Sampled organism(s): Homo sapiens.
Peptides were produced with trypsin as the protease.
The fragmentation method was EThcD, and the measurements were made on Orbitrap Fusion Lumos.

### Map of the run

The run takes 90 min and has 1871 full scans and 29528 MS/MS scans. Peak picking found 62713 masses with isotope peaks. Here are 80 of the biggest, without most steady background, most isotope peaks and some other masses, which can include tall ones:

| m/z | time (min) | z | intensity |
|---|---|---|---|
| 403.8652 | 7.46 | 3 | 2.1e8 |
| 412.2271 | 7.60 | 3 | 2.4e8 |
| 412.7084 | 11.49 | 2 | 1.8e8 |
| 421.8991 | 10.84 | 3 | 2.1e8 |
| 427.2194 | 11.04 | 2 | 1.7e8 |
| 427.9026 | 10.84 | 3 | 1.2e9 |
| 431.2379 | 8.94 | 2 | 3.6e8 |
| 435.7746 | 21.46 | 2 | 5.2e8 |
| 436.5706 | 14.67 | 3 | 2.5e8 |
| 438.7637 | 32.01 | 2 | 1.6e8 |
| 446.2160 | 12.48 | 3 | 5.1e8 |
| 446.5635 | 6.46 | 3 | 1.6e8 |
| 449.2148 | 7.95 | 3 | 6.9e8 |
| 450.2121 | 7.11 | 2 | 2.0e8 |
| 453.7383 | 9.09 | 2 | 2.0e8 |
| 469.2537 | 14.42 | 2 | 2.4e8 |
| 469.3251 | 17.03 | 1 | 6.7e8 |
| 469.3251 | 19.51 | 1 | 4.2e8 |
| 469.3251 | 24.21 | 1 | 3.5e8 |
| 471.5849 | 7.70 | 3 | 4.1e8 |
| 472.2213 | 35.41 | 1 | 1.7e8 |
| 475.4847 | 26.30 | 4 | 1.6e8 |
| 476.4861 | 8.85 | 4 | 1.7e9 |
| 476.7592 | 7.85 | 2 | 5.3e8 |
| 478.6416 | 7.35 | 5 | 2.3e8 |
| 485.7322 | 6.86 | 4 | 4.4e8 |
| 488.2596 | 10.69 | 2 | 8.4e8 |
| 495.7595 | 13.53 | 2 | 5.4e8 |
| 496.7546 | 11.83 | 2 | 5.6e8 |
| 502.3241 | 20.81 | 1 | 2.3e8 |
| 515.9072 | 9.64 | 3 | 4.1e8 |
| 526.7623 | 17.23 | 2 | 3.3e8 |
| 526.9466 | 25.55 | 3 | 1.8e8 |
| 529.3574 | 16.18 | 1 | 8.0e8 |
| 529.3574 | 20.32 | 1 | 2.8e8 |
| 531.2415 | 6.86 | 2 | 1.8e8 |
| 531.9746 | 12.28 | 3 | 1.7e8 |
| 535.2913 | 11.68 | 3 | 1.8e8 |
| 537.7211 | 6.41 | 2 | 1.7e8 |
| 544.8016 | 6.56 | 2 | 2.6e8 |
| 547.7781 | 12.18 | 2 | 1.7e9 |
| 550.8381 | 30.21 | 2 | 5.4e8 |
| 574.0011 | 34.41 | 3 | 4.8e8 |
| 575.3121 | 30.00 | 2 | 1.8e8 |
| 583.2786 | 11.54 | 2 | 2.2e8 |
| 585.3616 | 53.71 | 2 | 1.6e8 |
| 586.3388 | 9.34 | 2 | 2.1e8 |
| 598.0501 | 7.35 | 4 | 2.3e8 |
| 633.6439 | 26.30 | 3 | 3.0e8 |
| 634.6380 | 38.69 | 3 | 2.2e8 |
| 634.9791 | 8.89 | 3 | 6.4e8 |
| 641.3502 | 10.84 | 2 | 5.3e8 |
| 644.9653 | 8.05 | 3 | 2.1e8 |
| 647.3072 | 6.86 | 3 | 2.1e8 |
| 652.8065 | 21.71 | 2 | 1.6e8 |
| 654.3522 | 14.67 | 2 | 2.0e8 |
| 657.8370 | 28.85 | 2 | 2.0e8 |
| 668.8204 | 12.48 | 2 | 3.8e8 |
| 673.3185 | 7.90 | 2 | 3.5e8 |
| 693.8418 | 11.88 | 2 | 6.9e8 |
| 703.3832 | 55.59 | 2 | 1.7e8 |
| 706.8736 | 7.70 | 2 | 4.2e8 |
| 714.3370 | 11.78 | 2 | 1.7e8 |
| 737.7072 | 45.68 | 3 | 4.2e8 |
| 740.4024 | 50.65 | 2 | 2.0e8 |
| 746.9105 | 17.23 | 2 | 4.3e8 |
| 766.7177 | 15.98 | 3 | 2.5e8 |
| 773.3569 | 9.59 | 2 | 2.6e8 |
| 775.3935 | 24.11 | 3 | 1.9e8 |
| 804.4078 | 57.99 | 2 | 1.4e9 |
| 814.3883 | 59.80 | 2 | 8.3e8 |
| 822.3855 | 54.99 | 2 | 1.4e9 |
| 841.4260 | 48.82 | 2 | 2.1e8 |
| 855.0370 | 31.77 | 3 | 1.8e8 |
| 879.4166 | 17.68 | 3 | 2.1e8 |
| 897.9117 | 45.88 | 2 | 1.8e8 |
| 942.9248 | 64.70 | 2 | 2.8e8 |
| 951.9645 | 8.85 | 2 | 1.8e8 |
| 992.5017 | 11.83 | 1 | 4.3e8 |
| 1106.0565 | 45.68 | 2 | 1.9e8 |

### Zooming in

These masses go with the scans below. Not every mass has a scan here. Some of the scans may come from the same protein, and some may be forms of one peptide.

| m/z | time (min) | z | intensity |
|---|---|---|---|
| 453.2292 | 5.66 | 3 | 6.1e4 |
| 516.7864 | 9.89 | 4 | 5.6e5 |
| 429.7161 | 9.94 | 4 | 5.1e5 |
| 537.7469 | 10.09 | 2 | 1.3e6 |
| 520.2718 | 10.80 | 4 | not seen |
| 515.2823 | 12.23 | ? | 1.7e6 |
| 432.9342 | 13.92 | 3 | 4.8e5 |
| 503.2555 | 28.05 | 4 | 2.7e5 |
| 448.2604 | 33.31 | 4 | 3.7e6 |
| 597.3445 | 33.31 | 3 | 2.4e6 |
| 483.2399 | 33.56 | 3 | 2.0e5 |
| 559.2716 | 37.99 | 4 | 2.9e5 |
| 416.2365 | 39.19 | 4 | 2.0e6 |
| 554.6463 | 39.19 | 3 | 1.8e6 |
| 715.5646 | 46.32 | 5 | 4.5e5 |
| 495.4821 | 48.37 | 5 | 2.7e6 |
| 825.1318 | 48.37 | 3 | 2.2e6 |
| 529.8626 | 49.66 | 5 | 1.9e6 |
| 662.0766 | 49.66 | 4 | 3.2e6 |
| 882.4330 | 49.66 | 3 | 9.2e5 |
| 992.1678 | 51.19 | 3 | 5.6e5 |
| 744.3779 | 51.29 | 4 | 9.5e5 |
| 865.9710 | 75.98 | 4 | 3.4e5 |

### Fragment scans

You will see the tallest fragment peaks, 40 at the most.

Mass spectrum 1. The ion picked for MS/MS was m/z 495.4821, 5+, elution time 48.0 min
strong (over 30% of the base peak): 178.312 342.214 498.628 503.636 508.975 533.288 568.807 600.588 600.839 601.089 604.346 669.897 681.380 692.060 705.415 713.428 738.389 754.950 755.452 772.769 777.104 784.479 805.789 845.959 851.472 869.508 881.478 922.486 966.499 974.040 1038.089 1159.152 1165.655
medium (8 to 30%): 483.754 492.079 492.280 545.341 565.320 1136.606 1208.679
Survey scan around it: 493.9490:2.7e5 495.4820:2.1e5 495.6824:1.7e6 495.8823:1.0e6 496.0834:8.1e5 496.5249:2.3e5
Annotated peaks: 545.341 [y(4)+], 713.428 [y(13)++], 508.975 [y(14)+++], 784.479 [z(7)+], 669.897 [z(12)++], 705.415 [z(13)++], 754.950 [z(14)++], 503.636 [z(14)+++], 777.104 [z(21)+++], 738.389 [c(6)+], 851.472 [c(7)+], 966.499 [c(8)+], 483.754 [c(8)++], 533.288 [c(9)++], 1136.606 [c(10)+], 568.807 [c(10)++], 681.380 [c(12)++], 845.959 [c(15)++], 881.478 [c(16)++], 692.060 [c(19)+++], 772.769 [c(21)+++], 492.079 [parent-NH3^5], 492.280 [parent-NH3^5 M+1]
Top candidate: QQVHVELDVAKPDLTAALKEIR
Est. probability: 0.99
From: Glial fibrillary acidic protein (GFAP, P14136)

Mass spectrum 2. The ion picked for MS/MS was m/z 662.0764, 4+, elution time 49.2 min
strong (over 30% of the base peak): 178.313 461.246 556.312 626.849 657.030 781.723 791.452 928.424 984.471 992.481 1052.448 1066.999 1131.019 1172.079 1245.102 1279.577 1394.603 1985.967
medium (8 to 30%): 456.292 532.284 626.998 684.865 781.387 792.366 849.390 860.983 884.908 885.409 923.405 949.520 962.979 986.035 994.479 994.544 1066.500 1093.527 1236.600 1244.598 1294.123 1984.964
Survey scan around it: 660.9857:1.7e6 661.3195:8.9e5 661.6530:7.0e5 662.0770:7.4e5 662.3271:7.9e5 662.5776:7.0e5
Annotated peaks: 791.452 [z(6)+], 949.520 [z(8)+], 626.849 [z(10)++], 1985.967 [z(16)+], 1093.527 [z(18)++], 781.387 [z(19)+++], 461.246 [c(4)+], 532.284 [c(5)+], 792.366 [c(7)+], 923.405 [c(8)+], 1052.448 [c(9)+], 1279.577 [c(11)+], 1394.603 [c(12)+], 849.390 [c(14)++], 884.908 [c(15)++], 928.424 [c(16)++], 1066.500 [c(18)++], 1131.019 [c(19)++], 1244.598 [c(21)++], 1984.964 [y(16)-NH3+], 781.723 [z(19)+++ M+1], 885.409 [c(15)++ M+1], 1066.999 [c(18)++ M+1], 1245.102 [c(21)++ M+1]
Top candidate: ASERAEMMELNDRFASYIEKVR
Est. probability: 0.99
From: Glial fibrillary acidic protein (GFAP, P14136)

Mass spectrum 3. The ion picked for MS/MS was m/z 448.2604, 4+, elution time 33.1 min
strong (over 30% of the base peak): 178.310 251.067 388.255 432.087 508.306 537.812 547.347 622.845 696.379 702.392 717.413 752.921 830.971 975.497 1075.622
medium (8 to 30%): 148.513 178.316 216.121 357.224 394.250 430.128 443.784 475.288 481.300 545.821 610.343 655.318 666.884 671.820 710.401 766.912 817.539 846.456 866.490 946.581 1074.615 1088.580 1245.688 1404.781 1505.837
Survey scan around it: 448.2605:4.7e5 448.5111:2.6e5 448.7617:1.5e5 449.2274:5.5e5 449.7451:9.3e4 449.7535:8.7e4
Annotated peaks: 481.300 [y(7)++], 545.821 [y(8)++], 610.343 [y(9)++], 666.884 [y(10)++], 710.401 [y(11)++], 547.347 [z(4)+], 1074.615 [z(8)+], 537.812 [z(8)++], 702.392 [z(11)++], 766.912 [z(12)++], 388.255 [c(3)+], 475.288 [c(4)+], 717.413 [c(6)+], 846.456 [c(7)+], 975.497 [c(8)+], 1088.580 [c(9)+], 622.845 [c(10)++], 696.379 [c(11)++], 752.921 [c(12)++], 830.971 [c(13)++], 817.539 [z(6)+H+], 946.581 [z(7)+H+], 1075.622 [z(8)+H+], 1404.781 [z(11)+H+]
Top candidate: KIESLEEEIRFLRK
Est. probability: 0.99
From: Glial fibrillary acidic protein (GFAP, P14136)

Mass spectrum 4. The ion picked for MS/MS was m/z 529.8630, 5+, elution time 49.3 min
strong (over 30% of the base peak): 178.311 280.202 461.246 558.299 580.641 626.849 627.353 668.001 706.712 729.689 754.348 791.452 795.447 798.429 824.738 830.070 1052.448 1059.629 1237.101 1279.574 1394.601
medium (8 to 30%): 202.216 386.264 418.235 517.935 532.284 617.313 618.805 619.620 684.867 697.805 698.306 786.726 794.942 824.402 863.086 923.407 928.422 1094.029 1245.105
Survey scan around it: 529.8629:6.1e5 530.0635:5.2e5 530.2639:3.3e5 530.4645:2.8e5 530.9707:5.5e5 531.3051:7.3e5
Same neutral mass as scan 2, at another charge and at about the same time. Recurring here: that scan's c(5)+, c(8)+, c(9)+, c(11)+, c(12)+, c(16)++, z(6)+ and z(10)++.
Annotated peaks: 580.641 [y(14)+++], 668.001 [y(16)+++], 786.726 [y(19)+++], 386.264 [z(3)+], 791.452 [z(6)+], 626.849 [z(10)++], 418.235 [z(10)+++], 824.402 [b(21)+++], 461.246 [c(4)+], 532.284 [c(5)+], 923.407 [c(8)+], 1052.448 [c(9)+], 1279.574 [c(11)+], 1394.601 [c(12)+], 697.805 [c(12)++], 928.422 [c(16)++], 754.348 [c(19)+++], 830.070 [c(21)+++], 627.353 [z(10)++ M+1], 698.306 [c(12)++ M+1], 824.738 [b(21)+++ M+1]
Top candidate: ASERAEMMELNDRFASYIEKVR
Est. probability: 0.99
From: Glial fibrillary acidic protein (GFAP, P14136)

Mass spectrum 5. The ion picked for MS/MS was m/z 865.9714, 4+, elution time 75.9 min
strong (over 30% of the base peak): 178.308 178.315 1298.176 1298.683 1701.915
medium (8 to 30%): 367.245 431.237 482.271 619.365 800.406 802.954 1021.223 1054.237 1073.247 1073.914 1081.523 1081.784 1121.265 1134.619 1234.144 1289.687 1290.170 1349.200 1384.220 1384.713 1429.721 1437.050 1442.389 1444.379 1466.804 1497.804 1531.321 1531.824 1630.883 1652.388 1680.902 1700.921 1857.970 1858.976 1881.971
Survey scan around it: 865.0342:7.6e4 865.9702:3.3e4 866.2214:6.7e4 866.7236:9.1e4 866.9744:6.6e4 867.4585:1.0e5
Annotated peaks: 802.954 [z(14)++], 1857.970 [c(17)+], 1384.220 [c(25)++], 1652.388 [c(30)++], 1384.713 [c(25)++ M+1], 1858.976 [c(17)+ M+1]
Top candidate: IDGVEQLNNILVIGM(ox)TNRPDLIDEALLRPGR
Est. probability: 0.60
From: Vesicle-fusing ATPase (NSF, P46459), if the peptide is right

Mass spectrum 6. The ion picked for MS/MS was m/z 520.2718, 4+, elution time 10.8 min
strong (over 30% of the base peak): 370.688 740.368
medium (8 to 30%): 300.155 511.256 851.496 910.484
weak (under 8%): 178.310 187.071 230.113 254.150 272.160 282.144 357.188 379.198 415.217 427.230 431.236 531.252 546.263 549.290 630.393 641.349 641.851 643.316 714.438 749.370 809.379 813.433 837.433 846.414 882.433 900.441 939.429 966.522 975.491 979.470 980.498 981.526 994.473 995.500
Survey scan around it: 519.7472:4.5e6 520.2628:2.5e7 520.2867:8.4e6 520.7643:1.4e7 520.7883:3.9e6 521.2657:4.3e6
Annotated peaks: 994.473 [z(9)+], 846.414 [z(16)++], 630.393 [c(6)+], 813.433 [c(16)++]
Top candidate: LSVANKAPGTEGQQQVHGEK
Est. probability: 0.90
From: Protein lifeguard 2 (FAIM2, Q9BWQ8)
Likely co-fragmented peptide: EGIPPDQQR, charge 2, m/z 520.26; its peaks: 187.071 [b(2)+], 300.155 [b(3)+], 431.236 [y(3)+], 546.263 [y(4)+], 643.316 [y(5)+], 740.368 [y(6)+]

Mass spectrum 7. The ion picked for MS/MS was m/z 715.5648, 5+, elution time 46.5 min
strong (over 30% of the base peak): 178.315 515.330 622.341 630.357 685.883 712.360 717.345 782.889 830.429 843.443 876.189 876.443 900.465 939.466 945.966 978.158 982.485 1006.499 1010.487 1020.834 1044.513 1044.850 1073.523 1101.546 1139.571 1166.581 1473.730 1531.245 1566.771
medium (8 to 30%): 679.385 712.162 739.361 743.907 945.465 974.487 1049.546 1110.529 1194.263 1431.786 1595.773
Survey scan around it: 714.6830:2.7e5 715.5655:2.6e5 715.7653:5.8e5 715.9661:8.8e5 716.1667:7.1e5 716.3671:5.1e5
Annotated peaks: 782.889 [y(14)++], 739.361 [z(13)++], 945.465 [z(17)++], 982.485 [z(26)+++], 515.330 [c(4)+], 630.357 [c(5)+], 974.487 [c(8)+], 622.341 [c(10)++], 843.443 [c(14)++], 900.465 [c(15)++], 1049.546 [c(18)++], 1020.834 [c(26)+++], 1044.513 [c(27)+++], 1139.571 [c(30)+++], 712.162 [parent-NH3^5], 712.360 [parent-NH3^5 M+1], 945.966 [z(17)++ M+1], 1044.850 [c(27)+++ M+1]
Top candidate: QKLQDETNLRLEAENNLAAYRQEADEATLAR
Est. probability: 0.90
From: Glial fibrillary acidic protein (GFAP, P14136)

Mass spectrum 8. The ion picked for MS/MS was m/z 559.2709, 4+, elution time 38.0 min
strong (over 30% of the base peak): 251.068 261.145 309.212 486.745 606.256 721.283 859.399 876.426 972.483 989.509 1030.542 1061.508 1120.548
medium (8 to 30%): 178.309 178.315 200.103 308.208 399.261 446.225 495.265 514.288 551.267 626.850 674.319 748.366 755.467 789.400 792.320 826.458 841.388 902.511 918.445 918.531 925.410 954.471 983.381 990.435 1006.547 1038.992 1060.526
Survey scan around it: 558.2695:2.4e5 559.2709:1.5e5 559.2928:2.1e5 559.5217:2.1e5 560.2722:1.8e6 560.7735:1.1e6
Relative to scan 2, this peptide measures about 411.22 Da lighter. The peaks in common include that scan's z(10)++. Moved by the same mass, divided by the ion's charge: that scan's c(12)+ to 983.381 (c(8)+ here), c(19)++ to 925.410 (c(15)++ here), c(21)++ to 1038.992 (c(17)++ here).
Annotated peaks: 626.850 [z(10)++], 983.381 [c(8)+], 925.410 [c(15)++], 1038.992 [c(17)++]
Top candidate: AEM(ox)M(ox)ELNDRFASYIEKVR
Est. probability: 0.60
From: Glial fibrillary acidic protein (GFAP, P14136), if the peptide is right

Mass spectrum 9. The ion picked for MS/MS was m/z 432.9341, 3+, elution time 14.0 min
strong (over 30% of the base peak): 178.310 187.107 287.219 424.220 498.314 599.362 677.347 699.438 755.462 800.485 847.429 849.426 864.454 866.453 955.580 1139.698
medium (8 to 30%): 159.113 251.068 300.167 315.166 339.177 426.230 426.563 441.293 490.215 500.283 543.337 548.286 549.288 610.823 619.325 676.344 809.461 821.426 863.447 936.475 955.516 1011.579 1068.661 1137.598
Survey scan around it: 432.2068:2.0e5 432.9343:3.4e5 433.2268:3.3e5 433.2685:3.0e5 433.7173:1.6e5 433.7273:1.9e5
Annotated peaks: 543.337 [z(5)+], 699.438 [z(6)+], 800.485 [z(7)+], 1011.579 [z(10)+], 287.219 [c(2)+], 441.293 [c(4)+], 498.314 [c(5)+], 599.362 [c(6)+], 755.462 [c(7)+], 955.580 [c(9)+], 1068.661 [c(10)+], 1139.698 [c(11)+]
Top candidate: RLGPGTRLSLAR
Est. probability: 0.99
From: Glial fibrillary acidic protein (GFAP, P14136)

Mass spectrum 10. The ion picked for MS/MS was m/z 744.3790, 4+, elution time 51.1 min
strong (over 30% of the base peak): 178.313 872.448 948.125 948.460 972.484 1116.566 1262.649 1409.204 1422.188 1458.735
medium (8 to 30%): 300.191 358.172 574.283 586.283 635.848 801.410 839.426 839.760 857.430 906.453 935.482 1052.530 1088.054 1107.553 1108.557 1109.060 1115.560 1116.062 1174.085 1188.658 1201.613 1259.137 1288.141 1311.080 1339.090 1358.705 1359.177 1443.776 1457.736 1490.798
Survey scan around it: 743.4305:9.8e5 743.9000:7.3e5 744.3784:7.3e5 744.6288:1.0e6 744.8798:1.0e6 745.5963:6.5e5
Annotated peaks: 635.848 [z(11)++], 857.430 [z(15)++], 935.482 [z(16)++], 1052.530 [z(18)++], 1088.054 [z(19)++], 1201.613 [z(21)++], 839.426 [z(22)+++], 574.283 [c(5)+], 801.410 [c(7)+], 872.448 [c(8)+], 1262.649 [c(11)+], 1174.085 [c(21)++], 1288.141 [c(23)++], 1409.204 [c(25)++], 1422.188 [y(25)-H2O++], 839.760 [z(22)+++ M+1]
Top candidate: LEAENNLAAYRQEADEATLARLDLER
Est. probability: 0.90
From: Glial fibrillary acidic protein (GFAP, P14136)

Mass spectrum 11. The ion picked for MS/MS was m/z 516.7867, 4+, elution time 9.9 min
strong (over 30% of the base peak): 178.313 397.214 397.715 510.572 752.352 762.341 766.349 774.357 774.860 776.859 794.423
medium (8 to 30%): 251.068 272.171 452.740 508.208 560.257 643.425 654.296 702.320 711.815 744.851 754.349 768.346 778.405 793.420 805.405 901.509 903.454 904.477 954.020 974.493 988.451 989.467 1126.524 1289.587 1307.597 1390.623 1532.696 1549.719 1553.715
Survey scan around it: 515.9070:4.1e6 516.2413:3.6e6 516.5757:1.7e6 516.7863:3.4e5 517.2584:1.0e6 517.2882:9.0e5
Annotated peaks: 643.425 [c(5)+], 901.509 [c(7)+], 954.020 [c(16)++], 903.454 [y(15)-NH3++]
Top candidate: IKERVEEKEGIPPQQQR
Est. probability: 0.60
From: Ubiquitin-like protein NEDD8 (NEDD8, Q15843), if the peptide is right

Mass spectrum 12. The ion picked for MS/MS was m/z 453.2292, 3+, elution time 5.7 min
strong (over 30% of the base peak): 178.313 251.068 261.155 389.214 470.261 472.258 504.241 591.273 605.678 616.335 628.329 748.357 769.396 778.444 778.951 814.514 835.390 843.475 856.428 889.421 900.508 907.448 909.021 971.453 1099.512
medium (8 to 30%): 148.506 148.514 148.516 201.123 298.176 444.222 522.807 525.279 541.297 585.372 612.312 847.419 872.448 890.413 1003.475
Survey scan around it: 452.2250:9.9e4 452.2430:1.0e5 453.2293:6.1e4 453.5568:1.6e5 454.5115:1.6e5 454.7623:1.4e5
Annotated peaks: 470.261 [y(4)+], 541.297 [y(5)+], 628.329 [y(6)+], 525.279 [z(5)+], 612.312 [z(6)+], 261.155 [c(2)+], 389.214 [c(3)+], 504.241 [c(4)+], 591.273 [c(5)+]
Top candidate: KDQDSRSAPEPK
Est. probability: 0.99
From: Eukaryotic translation initiation factor 4B (EIF4B, P23588)

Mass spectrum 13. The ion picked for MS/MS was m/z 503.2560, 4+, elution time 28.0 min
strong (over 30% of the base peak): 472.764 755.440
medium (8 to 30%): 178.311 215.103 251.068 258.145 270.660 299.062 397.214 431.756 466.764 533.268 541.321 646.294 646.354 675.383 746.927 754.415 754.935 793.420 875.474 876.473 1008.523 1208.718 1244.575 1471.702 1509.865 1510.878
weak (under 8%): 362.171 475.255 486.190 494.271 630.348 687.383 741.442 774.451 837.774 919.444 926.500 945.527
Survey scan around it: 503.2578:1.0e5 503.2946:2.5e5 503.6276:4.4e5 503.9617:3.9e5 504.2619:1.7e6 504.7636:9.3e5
Annotated peaks: 270.660 [z(5)++], 919.444 [z(18)++], 1244.575 [c(11)+], 1471.702 [c(14)+], 541.321 [z(5)+H+]
Top candidate: RSYVSSGEMMVGGLAPGRR
Est. probability: 0.60
From: Glial fibrillary acidic protein (GFAP, P14136), if the peptide is right

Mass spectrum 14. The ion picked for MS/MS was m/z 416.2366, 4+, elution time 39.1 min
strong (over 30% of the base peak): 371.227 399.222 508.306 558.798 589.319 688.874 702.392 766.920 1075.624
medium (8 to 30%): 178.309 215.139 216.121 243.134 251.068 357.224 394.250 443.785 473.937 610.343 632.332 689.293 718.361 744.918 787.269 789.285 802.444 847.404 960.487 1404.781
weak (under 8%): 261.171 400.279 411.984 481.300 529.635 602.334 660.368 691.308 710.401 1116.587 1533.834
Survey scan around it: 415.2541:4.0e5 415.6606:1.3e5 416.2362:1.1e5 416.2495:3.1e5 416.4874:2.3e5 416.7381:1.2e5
Compared with scan 3, this peptide measures about 128.10 Da lighter. The peaks in common include scan 3's y(7)++, y(9)++, y(11)++ and z(11)++. Shifted by that mass, divided by the ion's charge: that scan's c(6)+ to 589.319 (c(5)+ here), c(7)+ to 718.361 (c(6)+ here), c(8)+ to 847.404 (c(7)+ here), c(9)+ to 960.487 (c(8)+ here), c(10)++ to 558.798 (c(9)++ here).
Annotated peaks: 481.300 [y(7)++], 610.343 [y(9)++], 710.401 [y(11)++], 473.937 [y(11)+++], 400.279 [z(3)+], 602.334 [z(9)++], 702.392 [z(11)++], 243.134 [b(2)+], 589.319 [c(5)+], 718.361 [c(6)+], 847.404 [c(7)+], 960.487 [c(8)+], 1116.587 [c(9)+], 558.798 [c(9)++], 632.332 [c(10)++], 688.874 [c(11)++], 766.920 [c(12)++], 1075.624 [z(8)+H+], 1404.781 [z(11)+H+], 1533.834 [z(12)+H+], 215.139 [a(2)+]
Top candidate: IESLEEEIRFLRK
Est. probability: 0.99
From: Glial fibrillary acidic protein (GFAP, P14136)

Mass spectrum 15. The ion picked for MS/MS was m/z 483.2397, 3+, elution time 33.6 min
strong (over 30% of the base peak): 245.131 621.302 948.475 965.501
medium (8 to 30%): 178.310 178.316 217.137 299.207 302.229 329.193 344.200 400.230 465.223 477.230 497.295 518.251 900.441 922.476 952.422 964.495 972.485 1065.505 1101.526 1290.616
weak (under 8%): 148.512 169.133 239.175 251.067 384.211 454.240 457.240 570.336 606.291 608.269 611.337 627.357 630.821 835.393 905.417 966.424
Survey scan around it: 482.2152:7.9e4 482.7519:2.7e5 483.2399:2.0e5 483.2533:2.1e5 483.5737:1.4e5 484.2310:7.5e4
Annotated peaks: 400.230 [y(3)+], 570.336 [y(5)+], 384.211 [z(3)+], 497.295 [z(4)+], 952.422 [c(9)+], 1065.505 [c(10)+], 1290.616 [c(12)+]
Top candidate: DM(ox)GLM(ox)NAIGLQPR
Est. probability: 0.90
From: Activating molecule in BECN1-regulated autophagy protein 1 (AMBRA1, Q9C0C7)

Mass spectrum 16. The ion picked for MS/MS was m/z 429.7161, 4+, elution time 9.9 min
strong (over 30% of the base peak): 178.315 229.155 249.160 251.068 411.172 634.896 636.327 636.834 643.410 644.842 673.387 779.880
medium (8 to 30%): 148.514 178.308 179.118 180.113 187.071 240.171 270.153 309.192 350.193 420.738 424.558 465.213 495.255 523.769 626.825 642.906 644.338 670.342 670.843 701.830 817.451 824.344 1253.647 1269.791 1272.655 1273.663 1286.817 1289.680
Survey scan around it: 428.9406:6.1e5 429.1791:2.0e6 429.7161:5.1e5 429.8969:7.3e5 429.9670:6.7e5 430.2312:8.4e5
Annotated peaks: 495.255 [y(11)+++], 626.825 [z(9)++], 670.342 [z(10)++], 465.213 [c(4)+], 824.344 [c(7)+], 701.830 [c(11)++], 779.880 [c(12)++], 1253.647 [z(9)+H+], 670.843 [z(10)++ M+1]
Top candidate: TMQSEETRVWHRR
Est. probability: 0.90
From: Calcium/calmodulin-dependent protein kinase type II subunit delta (CAMK2D, Q13557)

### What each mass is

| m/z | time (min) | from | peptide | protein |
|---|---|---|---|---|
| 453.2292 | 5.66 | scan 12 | KDQDSRSAPEPK | EIF4B |
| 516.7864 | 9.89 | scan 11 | IKERVEEKEGIPPQQQR (uncertain) | NEDD8, if the peptide is right |
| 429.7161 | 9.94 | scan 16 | TMQSEETRVWHRR | CAMK2D |
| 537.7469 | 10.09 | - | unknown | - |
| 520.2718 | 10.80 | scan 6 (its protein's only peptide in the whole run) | LSVANKAPGTEGQQQVHGEK | FAIM2 (rests on one peptide) |
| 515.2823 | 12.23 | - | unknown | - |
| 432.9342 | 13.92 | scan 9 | RLGPGTRLSLAR | GFAP |
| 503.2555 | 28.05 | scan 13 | RSYVSSGEMMVGGLAPGRR (uncertain) | GFAP, if the peptide is right |
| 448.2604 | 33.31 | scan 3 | KIESLEEEIRFLRK | GFAP |
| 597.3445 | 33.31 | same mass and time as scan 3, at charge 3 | KIESLEEEIRFLRK | GFAP |
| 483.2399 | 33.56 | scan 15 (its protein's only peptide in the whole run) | DM(ox)GLM(ox)NAIGLQPR | AMBRA1 (rests on one peptide) |
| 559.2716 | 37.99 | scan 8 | AEM(ox)M(ox)ELNDRFASYIEKVR (uncertain) | GFAP, if the peptide is right |
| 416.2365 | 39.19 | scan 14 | IESLEEEIRFLRK | GFAP |
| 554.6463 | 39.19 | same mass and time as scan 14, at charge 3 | IESLEEEIRFLRK | GFAP |
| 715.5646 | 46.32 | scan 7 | QKLQDETNLRLEAENNLAAYRQEADEATLAR | GFAP |
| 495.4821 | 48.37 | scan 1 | QQVHVELDVAKPDLTAALKEIR | GFAP |
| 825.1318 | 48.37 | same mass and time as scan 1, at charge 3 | QQVHVELDVAKPDLTAALKEIR | GFAP |
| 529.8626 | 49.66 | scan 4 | ASERAEMMELNDRFASYIEKVR | GFAP |
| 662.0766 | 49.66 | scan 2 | ASERAEMMELNDRFASYIEKVR | GFAP |
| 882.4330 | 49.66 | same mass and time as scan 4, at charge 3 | ASERAEMMELNDRFASYIEKVR | GFAP |
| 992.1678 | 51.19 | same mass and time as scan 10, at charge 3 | LEAENNLAAYRQEADEATLARLDLER | GFAP |
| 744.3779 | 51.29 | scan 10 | LEAENNLAAYRQEADEATLARLDLER | GFAP |
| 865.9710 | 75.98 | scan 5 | IDGVEQLNNILVIGM(ox)TNRPDLIDEALLRPGR (uncertain) | NSF, if the peptide is right |

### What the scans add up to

- Scans 1, 2, 3, 4, 7, 9, 10 and 14: 7 peptides of Glial fibrillary acidic protein (GFAP, P14136). These scans cover residues 30-41, 67-88, 153-202 and 218-239 of its 432 residues. Scans 8 and 13 may belong here too.